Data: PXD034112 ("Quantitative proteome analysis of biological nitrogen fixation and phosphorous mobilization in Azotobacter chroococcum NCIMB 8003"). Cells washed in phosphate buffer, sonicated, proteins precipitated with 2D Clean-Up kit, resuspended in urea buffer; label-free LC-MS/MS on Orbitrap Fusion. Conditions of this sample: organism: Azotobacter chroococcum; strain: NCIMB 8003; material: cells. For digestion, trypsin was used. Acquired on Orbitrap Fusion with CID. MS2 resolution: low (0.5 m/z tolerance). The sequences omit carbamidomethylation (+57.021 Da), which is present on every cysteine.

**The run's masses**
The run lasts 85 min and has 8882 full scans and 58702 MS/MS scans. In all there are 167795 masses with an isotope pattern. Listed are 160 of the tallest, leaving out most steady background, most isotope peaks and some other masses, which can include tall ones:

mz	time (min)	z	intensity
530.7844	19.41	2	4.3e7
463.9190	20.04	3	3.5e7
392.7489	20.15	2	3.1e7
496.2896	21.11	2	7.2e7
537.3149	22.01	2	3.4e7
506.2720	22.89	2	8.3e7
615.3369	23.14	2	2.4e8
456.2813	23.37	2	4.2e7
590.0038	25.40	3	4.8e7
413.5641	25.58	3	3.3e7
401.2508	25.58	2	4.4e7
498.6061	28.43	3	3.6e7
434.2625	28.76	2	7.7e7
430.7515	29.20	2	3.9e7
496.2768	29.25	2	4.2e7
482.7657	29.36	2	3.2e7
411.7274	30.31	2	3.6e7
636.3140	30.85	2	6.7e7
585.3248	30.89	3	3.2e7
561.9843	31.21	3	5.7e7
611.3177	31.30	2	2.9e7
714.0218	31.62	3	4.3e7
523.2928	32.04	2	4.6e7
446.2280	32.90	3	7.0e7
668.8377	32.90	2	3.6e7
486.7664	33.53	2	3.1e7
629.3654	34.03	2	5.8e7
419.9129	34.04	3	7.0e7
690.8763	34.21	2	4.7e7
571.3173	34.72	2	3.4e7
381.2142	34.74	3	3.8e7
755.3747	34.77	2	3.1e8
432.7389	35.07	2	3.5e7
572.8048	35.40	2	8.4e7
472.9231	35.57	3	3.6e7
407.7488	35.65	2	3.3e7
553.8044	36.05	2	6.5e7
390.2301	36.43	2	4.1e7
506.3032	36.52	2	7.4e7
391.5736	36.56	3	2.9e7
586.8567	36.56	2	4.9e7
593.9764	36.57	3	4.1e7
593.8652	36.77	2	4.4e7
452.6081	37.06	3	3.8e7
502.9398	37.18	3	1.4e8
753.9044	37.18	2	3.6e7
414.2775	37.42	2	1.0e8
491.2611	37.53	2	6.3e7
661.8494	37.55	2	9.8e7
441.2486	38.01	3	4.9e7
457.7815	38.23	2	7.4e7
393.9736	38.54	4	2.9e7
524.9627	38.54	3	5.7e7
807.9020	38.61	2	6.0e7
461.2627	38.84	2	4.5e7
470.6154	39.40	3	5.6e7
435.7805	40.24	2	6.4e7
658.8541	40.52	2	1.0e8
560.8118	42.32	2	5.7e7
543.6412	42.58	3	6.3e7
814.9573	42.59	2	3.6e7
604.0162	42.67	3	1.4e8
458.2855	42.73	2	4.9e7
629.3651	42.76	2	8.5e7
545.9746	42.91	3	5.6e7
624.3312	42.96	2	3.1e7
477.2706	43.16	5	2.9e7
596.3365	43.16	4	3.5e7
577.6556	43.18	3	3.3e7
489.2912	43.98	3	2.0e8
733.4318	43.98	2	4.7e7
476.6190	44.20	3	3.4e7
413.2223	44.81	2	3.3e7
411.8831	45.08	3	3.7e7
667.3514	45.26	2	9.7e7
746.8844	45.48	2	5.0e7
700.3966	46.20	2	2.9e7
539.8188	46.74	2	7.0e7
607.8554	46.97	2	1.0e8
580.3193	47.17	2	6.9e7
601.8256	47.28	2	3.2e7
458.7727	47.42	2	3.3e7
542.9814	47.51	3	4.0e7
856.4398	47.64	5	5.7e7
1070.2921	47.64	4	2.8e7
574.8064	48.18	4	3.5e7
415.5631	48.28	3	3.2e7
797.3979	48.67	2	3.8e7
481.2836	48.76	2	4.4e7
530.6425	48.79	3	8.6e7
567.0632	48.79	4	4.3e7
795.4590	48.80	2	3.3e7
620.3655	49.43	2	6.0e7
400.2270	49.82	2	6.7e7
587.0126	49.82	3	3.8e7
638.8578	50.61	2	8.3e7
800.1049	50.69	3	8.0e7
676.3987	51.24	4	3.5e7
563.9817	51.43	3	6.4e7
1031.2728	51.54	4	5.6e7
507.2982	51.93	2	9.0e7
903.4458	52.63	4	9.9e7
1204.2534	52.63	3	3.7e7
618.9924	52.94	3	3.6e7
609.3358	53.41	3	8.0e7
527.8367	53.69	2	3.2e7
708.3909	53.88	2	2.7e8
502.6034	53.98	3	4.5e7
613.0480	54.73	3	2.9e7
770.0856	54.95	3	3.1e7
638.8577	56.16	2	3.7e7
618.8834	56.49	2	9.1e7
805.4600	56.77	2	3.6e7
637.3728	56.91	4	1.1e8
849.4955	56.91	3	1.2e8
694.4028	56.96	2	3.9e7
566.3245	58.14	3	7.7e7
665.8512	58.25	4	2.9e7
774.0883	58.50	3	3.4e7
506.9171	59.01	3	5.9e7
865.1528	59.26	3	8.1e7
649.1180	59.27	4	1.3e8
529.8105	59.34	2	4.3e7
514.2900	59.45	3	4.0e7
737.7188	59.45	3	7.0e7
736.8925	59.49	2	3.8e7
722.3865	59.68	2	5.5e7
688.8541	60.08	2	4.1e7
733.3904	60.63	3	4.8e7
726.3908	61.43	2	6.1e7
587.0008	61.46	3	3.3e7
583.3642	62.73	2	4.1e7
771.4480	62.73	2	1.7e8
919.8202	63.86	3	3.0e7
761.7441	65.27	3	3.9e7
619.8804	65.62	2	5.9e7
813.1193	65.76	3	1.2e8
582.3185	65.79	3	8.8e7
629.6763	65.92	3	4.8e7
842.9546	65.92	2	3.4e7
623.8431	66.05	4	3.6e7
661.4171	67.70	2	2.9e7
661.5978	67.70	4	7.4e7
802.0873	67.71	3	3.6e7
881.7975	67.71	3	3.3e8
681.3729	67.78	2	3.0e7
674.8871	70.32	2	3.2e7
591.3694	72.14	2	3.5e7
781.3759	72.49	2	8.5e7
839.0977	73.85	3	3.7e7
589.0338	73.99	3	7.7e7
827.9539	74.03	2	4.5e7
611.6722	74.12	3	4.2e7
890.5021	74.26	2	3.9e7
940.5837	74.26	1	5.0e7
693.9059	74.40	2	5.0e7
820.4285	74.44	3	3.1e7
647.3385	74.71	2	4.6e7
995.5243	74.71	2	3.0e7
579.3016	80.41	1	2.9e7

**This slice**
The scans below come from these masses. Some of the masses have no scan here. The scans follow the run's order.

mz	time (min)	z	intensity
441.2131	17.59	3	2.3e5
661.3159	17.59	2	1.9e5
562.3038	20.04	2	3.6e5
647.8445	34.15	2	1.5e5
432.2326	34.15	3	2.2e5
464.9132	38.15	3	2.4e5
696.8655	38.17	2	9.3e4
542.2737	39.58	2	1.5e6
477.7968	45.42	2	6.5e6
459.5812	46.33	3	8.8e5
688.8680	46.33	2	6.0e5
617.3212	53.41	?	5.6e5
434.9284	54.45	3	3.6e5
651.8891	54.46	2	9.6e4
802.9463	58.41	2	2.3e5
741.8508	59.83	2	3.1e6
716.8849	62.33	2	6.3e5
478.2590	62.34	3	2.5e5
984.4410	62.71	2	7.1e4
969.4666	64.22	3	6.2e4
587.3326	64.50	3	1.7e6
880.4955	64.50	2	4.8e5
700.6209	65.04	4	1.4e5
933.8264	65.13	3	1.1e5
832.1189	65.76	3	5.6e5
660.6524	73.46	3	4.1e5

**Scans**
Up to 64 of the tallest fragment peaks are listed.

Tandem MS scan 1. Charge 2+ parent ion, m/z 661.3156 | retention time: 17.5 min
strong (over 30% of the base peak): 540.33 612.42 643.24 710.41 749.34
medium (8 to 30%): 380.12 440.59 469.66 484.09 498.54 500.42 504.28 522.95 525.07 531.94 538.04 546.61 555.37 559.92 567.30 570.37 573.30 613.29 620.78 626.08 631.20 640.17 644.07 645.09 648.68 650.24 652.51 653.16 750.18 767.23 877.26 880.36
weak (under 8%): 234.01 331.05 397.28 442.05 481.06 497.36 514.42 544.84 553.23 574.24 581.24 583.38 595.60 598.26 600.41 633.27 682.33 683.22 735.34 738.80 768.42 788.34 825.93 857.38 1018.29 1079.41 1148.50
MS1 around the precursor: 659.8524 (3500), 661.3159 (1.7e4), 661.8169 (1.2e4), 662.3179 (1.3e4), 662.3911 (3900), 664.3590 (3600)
Labelled peaks: 612.42 y6, 749.34 y7 +H, 880.36 y8 +M, 1079.41 y10 +AQ, 540.33 y10++, 573.30 b5, 710.41 b6 +H, 767.23 b7 +G, 1018.29 b10 +GGH, 682.33 a6, 555.37 y5 or b5-H2O, 652.51 p-H2O++, 653.16 p-NH3++, 574.24 b5 isotope, 613.29 y6 isotope, 750.18 y7 isotope, 768.42 b7 isotope
Proposed peptides:
- LEAQMHGGGHER [99%]

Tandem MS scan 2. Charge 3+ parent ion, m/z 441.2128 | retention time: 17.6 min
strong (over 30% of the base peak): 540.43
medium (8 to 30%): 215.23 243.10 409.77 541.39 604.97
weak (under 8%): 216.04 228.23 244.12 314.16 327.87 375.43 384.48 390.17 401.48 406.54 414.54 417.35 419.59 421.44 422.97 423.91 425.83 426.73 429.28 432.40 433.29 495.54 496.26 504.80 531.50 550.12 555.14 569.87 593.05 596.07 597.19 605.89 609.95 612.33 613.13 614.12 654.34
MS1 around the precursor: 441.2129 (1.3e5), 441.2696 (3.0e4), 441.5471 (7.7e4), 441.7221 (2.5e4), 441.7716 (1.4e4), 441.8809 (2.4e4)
Labelled peaks: 612.33 y6, 504.80 y9++ +QMH, 540.43 y10++ +A, 604.97 y11++ +E, 243.10 b2 +LE, 215.23 a2, 613.13 y6 isotope
Proposed peptides:
- LEAQMHGGGHER [99%]

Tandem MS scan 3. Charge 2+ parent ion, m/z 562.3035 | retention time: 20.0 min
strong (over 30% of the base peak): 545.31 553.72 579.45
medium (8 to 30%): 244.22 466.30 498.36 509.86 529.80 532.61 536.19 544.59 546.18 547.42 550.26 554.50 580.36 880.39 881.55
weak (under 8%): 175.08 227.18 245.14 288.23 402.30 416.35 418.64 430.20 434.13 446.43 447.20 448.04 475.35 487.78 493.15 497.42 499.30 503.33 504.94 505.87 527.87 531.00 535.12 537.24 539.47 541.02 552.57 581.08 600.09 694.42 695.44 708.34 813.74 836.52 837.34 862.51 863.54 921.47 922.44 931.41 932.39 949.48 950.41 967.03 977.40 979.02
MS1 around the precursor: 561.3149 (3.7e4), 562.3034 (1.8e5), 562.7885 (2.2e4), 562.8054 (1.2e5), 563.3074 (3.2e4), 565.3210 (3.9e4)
Labelled peaks: 175.08 y1 +R, 288.23 y2 +L, 416.35 y3 +K, 579.45 y4 +Y, 694.42 y5 +D, 880.39 y7 +GE, 244.22 b2 +SR, 430.20 b4 +GE, 545.31 b5 +D, 708.34 b6 +Y, 836.52 b7 +K, 949.48 b8 +L, 862.51 y7-H2O, 509.86 y8-H2O++, 227.18 b2-NH3, 553.72 p-H2O++, 546.18 b5 isotope, 580.36 y4 isotope, 695.44 y5 isotope, 837.34 b7 isotope, 950.41 b8 isotope
Proposed peptides:
- SRGEDYKLR [95%]

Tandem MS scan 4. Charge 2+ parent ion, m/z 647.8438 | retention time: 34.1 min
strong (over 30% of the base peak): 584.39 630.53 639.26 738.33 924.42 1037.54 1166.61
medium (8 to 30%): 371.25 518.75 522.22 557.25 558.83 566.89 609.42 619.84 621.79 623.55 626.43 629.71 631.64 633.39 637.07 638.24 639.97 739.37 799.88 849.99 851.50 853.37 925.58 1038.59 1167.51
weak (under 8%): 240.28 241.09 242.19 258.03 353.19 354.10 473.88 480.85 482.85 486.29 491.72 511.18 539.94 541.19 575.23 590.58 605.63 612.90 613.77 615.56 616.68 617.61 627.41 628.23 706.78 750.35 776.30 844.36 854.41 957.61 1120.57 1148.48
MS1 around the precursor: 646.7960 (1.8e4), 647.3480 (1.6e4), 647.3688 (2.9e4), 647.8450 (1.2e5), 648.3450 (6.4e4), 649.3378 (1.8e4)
Labelled peaks: 522.22 y4, 738.33 y6 +SE, 853.37 y7 +D, 924.42 y8 +A, 1037.54 y9 +L, 1166.61 y10 +E, 258.03 b2 +KE, 371.25 b3 +L, 557.25 b5 +AD, 844.36 b8 +SEA, 957.61 b9 +L, 1120.57 b10 +Y, 633.39 y5-H2O, 1148.48 y10-H2O, 241.09 b2-NH3, 353.19 b3-H2O, 639.26 p-H2O++, 739.37 y6 isotope, 854.41 y7 isotope, 925.58 y8 isotope, 1038.59 y9 isotope, 1167.51 y10 isotope
Proposed peptides:
- KELADSEALYR [99%]

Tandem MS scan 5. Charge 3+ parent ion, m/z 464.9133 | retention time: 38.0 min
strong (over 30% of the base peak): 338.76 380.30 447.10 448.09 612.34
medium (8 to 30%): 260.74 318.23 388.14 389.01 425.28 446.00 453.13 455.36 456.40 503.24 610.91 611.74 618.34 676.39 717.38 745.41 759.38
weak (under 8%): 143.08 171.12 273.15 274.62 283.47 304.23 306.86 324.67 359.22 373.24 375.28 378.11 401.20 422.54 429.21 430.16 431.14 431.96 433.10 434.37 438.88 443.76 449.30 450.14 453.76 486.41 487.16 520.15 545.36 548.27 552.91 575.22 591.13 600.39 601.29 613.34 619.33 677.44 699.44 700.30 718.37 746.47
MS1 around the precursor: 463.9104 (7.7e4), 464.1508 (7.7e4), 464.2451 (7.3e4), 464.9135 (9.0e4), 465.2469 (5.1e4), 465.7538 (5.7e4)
Labelled peaks: 503.24 y4, 618.34 y5 +D, 717.38 y6 +V, 359.22 y6++, 304.23 b2 +RM(+15.99), 401.20 b3 +P, 548.27 b4 +F, 676.39 b5 +Q, 338.76 b5++, 388.14 b6++ +V, 446.00 b7++ +D, 373.24 a3, 619.33 y5 isotope, 677.44 b5 isotope, 718.37 y6 isotope
Proposed peptides:
- RM(+15.99)PFQVDNTLR [99%]

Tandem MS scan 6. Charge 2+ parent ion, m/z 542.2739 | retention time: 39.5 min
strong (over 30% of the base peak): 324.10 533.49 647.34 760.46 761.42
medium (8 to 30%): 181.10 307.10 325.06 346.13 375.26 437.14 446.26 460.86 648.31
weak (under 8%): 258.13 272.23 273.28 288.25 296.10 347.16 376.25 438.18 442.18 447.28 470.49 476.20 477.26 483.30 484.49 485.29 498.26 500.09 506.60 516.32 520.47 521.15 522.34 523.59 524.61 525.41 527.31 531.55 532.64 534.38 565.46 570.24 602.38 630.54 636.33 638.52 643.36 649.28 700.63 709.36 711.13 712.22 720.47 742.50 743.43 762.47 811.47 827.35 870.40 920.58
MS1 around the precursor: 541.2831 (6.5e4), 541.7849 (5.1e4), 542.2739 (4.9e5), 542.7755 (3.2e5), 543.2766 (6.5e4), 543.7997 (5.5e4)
Labelled peaks: 288.25 y2 +LR, 375.26 y3 +S, 446.26 y4 +A, 647.34 y6 +NS, 760.46 y7 +I, 460.86 y8++ +C, 324.10 b2 +YC, 437.14 b3 +I, 709.36 b6 +NSA, 516.32 y5-NH3, 742.50 y7-H2O, 743.43 y7-NH3, 307.10 b2-NH3, 296.10 a2, 533.49 p-H2O++, 376.25 y3 isotope, 438.18 b3 isotope, 447.28 y4 isotope, 648.31 y6 isotope, 761.42 y7 isotope
Proposed peptides:
- YCINSASLR [99%]

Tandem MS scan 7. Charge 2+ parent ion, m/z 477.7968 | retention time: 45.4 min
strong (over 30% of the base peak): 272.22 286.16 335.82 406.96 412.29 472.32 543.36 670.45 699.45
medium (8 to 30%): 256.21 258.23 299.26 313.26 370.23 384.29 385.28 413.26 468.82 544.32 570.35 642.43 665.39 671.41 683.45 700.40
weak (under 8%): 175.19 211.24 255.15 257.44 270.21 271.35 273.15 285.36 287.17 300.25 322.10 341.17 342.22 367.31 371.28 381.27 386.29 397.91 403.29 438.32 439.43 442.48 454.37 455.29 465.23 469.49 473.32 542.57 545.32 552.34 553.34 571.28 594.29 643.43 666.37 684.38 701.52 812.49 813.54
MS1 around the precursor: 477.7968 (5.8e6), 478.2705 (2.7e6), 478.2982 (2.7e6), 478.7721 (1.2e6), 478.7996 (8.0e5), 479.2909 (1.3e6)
Labelled peaks: 175.19 y1 +R, 272.22 y2 +P, 385.28 y3 +L, 472.32 y4 +S, 543.36 y5 +A, 642.43 y6 +V, 699.45 y7 +G, 812.49 y8 +I, 406.96 y8++, 442.48 y9++ +A, 256.21 b3 +AAI, 313.26 b4 +G, 412.29 b5 +V, 570.35 b7 +AS, 683.45 b8 +L, 255.15 y2-NH3, 367.31 y3-H2O, 552.34 b7-H2O, 665.39 b8-H2O, 384.29 a5, 468.82 p-H2O++, 386.29 y3 isotope, 413.26 b5 isotope, 473.32 y4 isotope, 544.32 y5 isotope, 571.28 b7 isotope, 643.43 y6 isotope, 666.37 b8-H2O isotope, 684.38 b8 isotope, 700.40 y7 isotope, 813.54 y8 isotope
Proposed peptides:
- AAIGVASLPR [99%]

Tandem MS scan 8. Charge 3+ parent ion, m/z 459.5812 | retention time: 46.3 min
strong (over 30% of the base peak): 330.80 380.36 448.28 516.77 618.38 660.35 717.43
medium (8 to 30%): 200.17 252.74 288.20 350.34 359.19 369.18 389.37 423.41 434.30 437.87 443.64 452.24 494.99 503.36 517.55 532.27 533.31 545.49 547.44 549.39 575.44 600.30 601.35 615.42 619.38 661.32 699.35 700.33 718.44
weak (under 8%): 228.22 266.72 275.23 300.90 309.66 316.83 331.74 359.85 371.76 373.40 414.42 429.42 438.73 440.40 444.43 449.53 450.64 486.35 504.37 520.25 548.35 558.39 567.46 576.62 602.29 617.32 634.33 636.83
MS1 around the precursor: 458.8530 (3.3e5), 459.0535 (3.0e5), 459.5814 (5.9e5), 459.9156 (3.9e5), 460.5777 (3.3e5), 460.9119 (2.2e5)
Relative to scan 5, this peptide measures about 16.00 Da lighter. Shared peaks include scan 5's y4, y5, y6 and y6++. Moved by the same mass, divided by the ion's charge: that scan's b4 to 532.27, b5 to 660.35, b5++ to 330.80, b6++ to 380.36, b7++ to 437.87.
Labelled peaks: 389.37 y3 +TLR, 503.36 y4 +N, 618.38 y5 +D, 309.66 y5++, 717.43 y6 +V, 359.19 y6++, 423.41 y7++ +Q, 532.27 b4, 266.72 b4++, 660.35 b5 +Q, 330.80 b5++, 380.36 b6++ +V, 437.87 b7++ +D, 494.99 b8++ +N, 288.20 y2 or b2, 545.49 y9++ or b9++, 504.37 y4 isotope, 533.31 b4 isotope, 619.38 y5 isotope, 661.32 b5 isotope, 718.44 y6 isotope
Proposed peptides:
- RMPFQVDNTLR [99%]

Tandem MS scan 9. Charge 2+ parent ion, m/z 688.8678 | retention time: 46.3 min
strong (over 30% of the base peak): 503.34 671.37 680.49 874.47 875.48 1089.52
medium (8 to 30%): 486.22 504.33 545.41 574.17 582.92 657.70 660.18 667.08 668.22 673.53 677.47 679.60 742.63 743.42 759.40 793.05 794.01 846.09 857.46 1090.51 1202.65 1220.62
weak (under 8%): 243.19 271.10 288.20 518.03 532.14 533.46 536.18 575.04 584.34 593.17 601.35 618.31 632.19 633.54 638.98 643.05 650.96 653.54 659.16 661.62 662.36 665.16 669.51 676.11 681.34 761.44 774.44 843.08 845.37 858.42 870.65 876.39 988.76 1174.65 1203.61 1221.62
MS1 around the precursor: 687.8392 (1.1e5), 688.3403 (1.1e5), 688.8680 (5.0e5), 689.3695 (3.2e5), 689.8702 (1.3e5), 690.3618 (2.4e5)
The same neutral mass as scan 8, at another charge and at about the same time. The peaks in common include scan 8's b4, y4 and y5.
Labelled peaks: 503.34 y4, 618.31 y5 +D, 845.37 y7 +QV, 1220.62 y10 +MPF, 532.14 b4, 759.40 b6 +QV, 874.47 b7 +D, 1202.65 b10 +NTL, 601.35 y5-NH3, 271.10 b2-NH3, 857.46 b7-NH3, 1174.65 a10, 545.41 y9++ or b9++, 1089.52 y9 or b9, 504.33 y4 isotope, 858.42 b7-NH3 isotope, 875.48 b7 isotope, 1221.62 y10 isotope
Proposed peptides:
- RMPFQVDNTLR [99%]

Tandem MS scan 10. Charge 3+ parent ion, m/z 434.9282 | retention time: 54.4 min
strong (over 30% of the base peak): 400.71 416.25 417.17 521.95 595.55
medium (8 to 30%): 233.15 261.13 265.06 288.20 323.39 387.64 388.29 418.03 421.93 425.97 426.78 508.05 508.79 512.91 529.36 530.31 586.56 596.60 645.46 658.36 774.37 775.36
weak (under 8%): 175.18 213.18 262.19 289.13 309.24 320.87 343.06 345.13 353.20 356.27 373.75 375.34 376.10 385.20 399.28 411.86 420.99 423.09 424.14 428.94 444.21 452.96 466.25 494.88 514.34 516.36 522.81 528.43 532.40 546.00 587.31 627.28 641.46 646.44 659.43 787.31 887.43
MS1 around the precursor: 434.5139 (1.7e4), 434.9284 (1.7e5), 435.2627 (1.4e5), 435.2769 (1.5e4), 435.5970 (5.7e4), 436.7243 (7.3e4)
Labelled peaks: 175.18 y1 +R, 288.20 y2 +L, 416.25 y3 +Q, 529.36 y4 +L, 658.36 y5 +E, 521.95 y8++ +RVE, 595.55 y9++ +F, 261.13 b2 +LF, 516.36 b4 +RV, 645.46 b5 +E, 323.39 b5++, 774.37 b6 +E, 387.64 b6++, 887.43 b7 +L, 512.91 y8-H2O++, 586.56 y9-H2O++, 233.15 a2, 530.31 y4 isotope, 646.44 b5 isotope, 659.43 y5 isotope, 775.36 b6 isotope
Proposed peptides:
- LFRVEELQLR [99%]

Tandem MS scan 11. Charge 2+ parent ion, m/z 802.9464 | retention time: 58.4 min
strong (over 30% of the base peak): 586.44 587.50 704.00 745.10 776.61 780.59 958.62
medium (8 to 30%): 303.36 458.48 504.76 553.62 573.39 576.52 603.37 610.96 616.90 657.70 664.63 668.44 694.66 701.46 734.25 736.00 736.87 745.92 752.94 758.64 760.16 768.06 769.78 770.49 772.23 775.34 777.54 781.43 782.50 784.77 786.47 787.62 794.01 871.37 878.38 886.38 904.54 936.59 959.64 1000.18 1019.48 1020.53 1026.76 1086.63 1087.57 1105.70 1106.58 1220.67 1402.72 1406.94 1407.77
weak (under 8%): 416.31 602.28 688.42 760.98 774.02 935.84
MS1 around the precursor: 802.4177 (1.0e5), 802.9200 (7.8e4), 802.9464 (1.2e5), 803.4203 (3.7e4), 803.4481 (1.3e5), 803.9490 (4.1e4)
Labelled peaks: 303.36 y2 +RK, 416.31 y3 +I, 586.44 y5 +GI, 701.46 y6 +D, 958.62 y9 +SAV, 1105.70 y10 +F, 553.62 y10++, 1220.67 y11 +D, 610.96 y11++, 668.44 y12++ +D, 704.00 y13++ +A, 734.25 b7, 904.54 b9 +AV, 1019.48 b10 +D, 782.50 y7-H2O, 886.38 b9-H2O, 794.01 p-H2O++, 587.50 y5 isotope, 959.64 y9 isotope, 1020.53 b10 isotope, 1106.58 y10 isotope
Proposed peptides:
- VVADDFSAVDGIIRK [99%]

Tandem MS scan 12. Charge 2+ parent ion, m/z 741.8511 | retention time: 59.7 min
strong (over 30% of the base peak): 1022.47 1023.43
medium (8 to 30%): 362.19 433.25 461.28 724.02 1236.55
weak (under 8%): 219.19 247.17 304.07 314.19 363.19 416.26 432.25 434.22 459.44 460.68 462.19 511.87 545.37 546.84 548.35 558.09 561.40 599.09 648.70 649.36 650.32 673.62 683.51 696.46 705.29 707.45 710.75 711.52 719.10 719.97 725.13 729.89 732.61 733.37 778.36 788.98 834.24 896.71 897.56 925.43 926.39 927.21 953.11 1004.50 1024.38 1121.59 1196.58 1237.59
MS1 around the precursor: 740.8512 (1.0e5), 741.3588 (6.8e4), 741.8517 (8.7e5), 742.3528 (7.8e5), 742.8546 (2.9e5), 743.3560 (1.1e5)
Labelled peaks: 433.25 y3 +EER, 649.36 y5 +TD, 925.43 y7 +FE, 1022.47 y8 +P, 511.87 y8++, 1121.59 y9 +V, 561.40 y9++, 1236.55 y10 +D, 247.17 b2 +FV, 362.19 b3 +D, 461.28 b4 +V, 219.19 a2, 363.19 b3 isotope, 434.22 y3 isotope, 462.19 b4 isotope, 650.32 y5 isotope, 926.39 y7 isotope, 1023.43 y8 isotope, 1237.59 y10 isotope
Proposed peptides:
- FVDVPFETDEER [99%]

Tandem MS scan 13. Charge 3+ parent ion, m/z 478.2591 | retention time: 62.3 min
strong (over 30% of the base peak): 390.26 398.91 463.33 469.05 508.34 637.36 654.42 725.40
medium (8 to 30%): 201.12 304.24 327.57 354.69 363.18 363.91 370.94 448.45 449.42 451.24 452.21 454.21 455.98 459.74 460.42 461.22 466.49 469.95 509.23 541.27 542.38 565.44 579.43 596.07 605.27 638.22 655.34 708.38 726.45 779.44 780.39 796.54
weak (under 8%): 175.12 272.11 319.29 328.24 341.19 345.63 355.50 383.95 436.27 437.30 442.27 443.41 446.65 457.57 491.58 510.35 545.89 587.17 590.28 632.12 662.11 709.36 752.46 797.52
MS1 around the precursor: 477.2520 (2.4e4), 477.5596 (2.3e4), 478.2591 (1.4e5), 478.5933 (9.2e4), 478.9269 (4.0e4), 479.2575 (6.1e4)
Labelled peaks: 175.12 y1 +R, 304.24 y2 +E, 451.24 y3 +F, 508.34 y4 +G, 637.36 y5 +E, 708.38 y6 +A, 779.44 y7 +A, 390.26 y7++, 341.19 b4, 541.27 b6 +EA, 654.42 b7 +I, 725.40 b8 +A, 363.18 b8++, 796.54 b9 +A, 398.91 b9++, 463.33 b10++ +E, 565.44 b12++ +GF, 442.27 a5, 509.23 y4 isotope, 542.38 b6 isotope, 638.22 y5 isotope, 655.34 b7 isotope, 709.36 y6 isotope, 726.45 b8 isotope, 797.52 b9 isotope
Proposed peptides:
- LAGVEAIAAEGFER [99%]

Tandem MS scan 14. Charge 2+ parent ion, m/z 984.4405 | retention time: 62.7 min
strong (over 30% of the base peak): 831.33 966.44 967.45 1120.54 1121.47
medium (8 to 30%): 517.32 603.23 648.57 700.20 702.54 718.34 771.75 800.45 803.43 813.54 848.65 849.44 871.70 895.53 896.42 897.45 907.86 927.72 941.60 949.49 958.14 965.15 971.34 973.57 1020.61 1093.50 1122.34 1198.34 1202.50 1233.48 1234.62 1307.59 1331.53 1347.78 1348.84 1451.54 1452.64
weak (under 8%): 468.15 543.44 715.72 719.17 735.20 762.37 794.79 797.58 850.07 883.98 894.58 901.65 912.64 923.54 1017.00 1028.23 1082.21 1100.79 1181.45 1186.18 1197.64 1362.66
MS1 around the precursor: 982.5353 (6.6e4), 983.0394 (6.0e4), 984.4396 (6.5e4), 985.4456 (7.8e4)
Labelled peaks: 517.32 y5, 1120.54 y10, 1233.48 y11 +L, 1347.78 y12 +N, 735.20 b7, 848.65 b8 +L, 1451.54 b13, 603.23 b6-H2O, 718.34 b7-NH3, 831.33 b8-NH3, 719.17 b7-NH3 isotope, 1121.47 y10 isotope, 1234.62 y11 isotope, 1348.84 y12 isotope, 1452.64 b13 isotope
Proposed peptides:
- SFDEAANLPFDDEPESGK [60%]

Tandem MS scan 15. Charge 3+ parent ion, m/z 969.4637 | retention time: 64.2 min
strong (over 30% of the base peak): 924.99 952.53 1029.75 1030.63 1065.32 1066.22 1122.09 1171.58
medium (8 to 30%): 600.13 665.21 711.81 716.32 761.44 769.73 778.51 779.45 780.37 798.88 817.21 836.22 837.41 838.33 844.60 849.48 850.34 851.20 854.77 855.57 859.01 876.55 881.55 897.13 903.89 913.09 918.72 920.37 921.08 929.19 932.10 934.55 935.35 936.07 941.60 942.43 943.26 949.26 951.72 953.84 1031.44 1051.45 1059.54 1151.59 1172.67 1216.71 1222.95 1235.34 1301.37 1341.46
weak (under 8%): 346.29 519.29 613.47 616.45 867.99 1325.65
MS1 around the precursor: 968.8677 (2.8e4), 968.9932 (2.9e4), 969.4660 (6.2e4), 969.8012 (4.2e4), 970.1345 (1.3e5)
Labelled peaks: 769.73 y14++, 1029.75 y19++, 1065.32 y20++ +A, 1171.58 y22++ +VI, 665.21 b5, 778.51 b6 +I, 1059.54 b9 +APL, 1066.22 b19++, 849.48 b7 or b15++, 779.45 b6 isotope
Proposed peptides:
- FCEEVIAPLNPVGDREGCSWSEAGVK [65%]

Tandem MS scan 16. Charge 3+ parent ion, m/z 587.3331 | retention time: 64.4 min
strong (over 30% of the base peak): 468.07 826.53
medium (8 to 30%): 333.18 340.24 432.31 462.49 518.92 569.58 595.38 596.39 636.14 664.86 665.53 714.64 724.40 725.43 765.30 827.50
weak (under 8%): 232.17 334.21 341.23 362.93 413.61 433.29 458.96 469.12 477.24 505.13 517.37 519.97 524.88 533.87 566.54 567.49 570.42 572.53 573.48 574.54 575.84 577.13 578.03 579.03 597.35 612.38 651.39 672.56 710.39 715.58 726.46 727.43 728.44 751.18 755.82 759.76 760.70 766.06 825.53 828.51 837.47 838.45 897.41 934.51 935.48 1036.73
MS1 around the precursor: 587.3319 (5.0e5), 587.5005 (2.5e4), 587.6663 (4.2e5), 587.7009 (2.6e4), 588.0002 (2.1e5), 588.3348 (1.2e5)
Labelled peaks: 232.17 y2 +GR, 333.18 y3 +T, 432.31 y4 +V, 595.38 y5 +Y, 724.40 y6 +E, 837.47 y7 +L, 934.51 y8 +P, 468.07 y8++, 517.37 y9++ +V, 612.38 b6, 727.43 b7 +D, 826.53 b8 +V, 462.49 b9++ +P, 1036.73 b10 +L, 518.92 b10++, 664.86 b12++ +EY, 714.64 b13++ +V, 765.30 b14++ +T, 710.39 b7-NH3, 433.29 y4 isotope, 596.39 y5 isotope, 725.43 y6 isotope, 728.44 b7 isotope, 827.50 b8 isotope, 838.45 y7 isotope, 935.48 y8 isotope
Proposed peptides:
- AGIKELDVPLEYVTGR [99%]

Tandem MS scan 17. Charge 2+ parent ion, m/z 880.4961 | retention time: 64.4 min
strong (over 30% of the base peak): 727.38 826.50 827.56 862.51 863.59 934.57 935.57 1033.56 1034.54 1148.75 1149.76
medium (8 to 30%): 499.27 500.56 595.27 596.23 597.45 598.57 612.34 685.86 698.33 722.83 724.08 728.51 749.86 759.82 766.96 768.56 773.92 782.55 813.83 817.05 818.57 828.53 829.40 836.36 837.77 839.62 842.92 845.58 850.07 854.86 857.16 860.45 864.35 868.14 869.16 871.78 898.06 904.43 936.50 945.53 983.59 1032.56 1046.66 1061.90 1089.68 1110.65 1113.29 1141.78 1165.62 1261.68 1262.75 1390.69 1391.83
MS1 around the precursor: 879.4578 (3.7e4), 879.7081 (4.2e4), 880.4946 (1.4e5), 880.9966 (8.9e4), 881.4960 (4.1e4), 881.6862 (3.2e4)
Same neutral mass as scan 16, in a different charge state and at about the same time. Shared peaks include scan 16's b6, b7, b8, y5 and y8.
Labelled peaks: 595.27 y5, 934.57 y8 +PLE, 1033.56 y9 +V, 1148.75 y10 +D, 1261.68 y11 +L, 1390.69 y12 +E, 499.27 b5, 612.34 b6 +L, 727.38 b7 +D, 826.50 b8 +V, 1165.62 b11 +PLE, 728.51 b7 isotope, 827.56 b8 isotope, 935.57 y8 isotope, 1262.75 y11 isotope
Proposed peptides:
- AGIKELDVPLEYVTGR [99%]

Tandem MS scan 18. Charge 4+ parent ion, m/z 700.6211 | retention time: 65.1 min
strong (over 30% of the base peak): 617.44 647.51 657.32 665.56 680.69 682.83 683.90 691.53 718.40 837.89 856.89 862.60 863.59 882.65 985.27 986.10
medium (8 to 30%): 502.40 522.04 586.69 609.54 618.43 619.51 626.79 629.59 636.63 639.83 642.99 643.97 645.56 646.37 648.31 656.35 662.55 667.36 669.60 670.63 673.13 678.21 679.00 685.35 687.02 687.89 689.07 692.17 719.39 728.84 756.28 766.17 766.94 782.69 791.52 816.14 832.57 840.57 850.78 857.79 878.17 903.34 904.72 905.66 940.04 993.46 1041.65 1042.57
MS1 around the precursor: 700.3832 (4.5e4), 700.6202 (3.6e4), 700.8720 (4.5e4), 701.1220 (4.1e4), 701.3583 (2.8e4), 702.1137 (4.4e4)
Labelled peaks: 502.40 y4, 617.44 y5 +D, 718.40 y6 +T, 862.60 y22+++, 840.57 b15++, 985.27 b17++ +EC, 657.32 b17+++, 1041.65 b18++ +L, 837.89 b22+++, 618.43 y5 isotope, 719.39 y6 isotope
Proposed peptides:
- TIYEGFAPHRVPVIVECLTDNVNR [98%]

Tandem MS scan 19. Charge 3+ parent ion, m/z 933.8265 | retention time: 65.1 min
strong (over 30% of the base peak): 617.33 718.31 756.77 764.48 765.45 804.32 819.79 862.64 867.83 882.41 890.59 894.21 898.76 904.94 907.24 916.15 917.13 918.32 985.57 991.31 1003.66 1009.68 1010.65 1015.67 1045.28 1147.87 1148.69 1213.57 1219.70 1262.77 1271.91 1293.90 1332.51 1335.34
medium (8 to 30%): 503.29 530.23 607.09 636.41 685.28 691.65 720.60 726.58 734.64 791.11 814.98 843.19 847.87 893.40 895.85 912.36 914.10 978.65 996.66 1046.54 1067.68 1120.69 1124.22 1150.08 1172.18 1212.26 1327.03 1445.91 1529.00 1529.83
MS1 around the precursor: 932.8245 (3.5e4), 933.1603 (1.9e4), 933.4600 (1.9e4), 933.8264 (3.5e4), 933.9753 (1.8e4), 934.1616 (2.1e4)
Same neutral mass as scan 18, at another charge and at about the same time. The peaks in common include that scan's y5, y6 and y22+++.
Labelled peaks: 617.33 y5, 718.31 y6 +T, 991.31 y8 +CL, 1120.69 y9 +E, 1219.70 y10 +V, 1332.51 y11 +I, 1009.68 y17++, 1045.28 y18++ +A, 862.64 y22+++, 636.41 b11++, 685.28 b12++ +P, 734.64 b13++ +V, 791.11 b14++ +I, 904.94 b16++ +VE, 1150.08 b20++
Proposed peptides:
- TIYEGFAPHRVPVIVECLTDNVNR [99%]

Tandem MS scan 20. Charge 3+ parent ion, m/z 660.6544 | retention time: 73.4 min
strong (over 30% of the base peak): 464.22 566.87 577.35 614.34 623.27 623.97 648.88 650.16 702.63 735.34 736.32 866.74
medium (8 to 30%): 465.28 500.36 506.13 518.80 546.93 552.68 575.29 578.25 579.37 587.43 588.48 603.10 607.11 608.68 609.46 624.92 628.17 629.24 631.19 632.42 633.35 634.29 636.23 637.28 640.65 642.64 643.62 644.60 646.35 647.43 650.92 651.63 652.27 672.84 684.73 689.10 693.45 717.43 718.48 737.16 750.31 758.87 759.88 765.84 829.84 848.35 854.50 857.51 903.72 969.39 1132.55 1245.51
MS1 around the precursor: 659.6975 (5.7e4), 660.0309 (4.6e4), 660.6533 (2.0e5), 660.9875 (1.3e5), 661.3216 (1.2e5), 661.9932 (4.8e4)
Labelled peaks: 464.22 y3 +CER, 577.35 y4 +L, 735.34 y6 +AS, 848.35 y7 +L, 672.84 y11++, 765.84 y13++ +KG, 866.74 y15++ +DS, 636.23 b6, 969.39 b9 +FAD, 1132.55 b10 +Y, 566.87 b10++, 1245.51 b11 +L, 623.27 b11++, 702.63 b13++ +AS, 758.87 b14++ +L, 614.34 b11-H2O++, 465.28 y3 isotope, 578.25 y4 isotope
Proposed peptides:
- TFDSKGFADYLASLCER [99%]

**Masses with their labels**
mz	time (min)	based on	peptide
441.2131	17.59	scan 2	LEAQMHGGGHER
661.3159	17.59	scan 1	LEAQMHGGGHER
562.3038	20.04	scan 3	SRGEDYKLR
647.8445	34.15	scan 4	KELADSEALYR
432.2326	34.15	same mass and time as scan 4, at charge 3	KELADSEALYR
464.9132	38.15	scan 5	RM(+15.99)PFQVDNTLR
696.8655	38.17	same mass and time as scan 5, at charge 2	RM(+15.99)PFQVDNTLR
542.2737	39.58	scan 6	YCINSASLR
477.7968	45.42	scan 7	AAIGVASLPR
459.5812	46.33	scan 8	RMPFQVDNTLR
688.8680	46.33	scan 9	RMPFQVDNTLR
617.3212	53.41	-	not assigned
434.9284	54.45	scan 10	LFRVEELQLR
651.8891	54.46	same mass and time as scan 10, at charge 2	LFRVEELQLR
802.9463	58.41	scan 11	VVADDFSAVDGIIRK
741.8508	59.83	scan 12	FVDVPFETDEER
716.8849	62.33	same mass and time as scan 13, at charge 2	LAGVEAIAAEGFER
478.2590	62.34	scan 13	LAGVEAIAAEGFER
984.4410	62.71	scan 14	SFDEAANLPFDDEPESGK (uncertain)
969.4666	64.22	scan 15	FCEEVIAPLNPVGDREGCSWSEAGVK (uncertain)
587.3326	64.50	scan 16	AGIKELDVPLEYVTGR
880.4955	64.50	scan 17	AGIKELDVPLEYVTGR
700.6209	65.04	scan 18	TIYEGFAPHRVPVIVECLTDNVNR
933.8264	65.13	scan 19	TIYEGFAPHRVPVIVECLTDNVNR
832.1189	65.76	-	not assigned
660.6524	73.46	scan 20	TFDSKGFADYLASLCER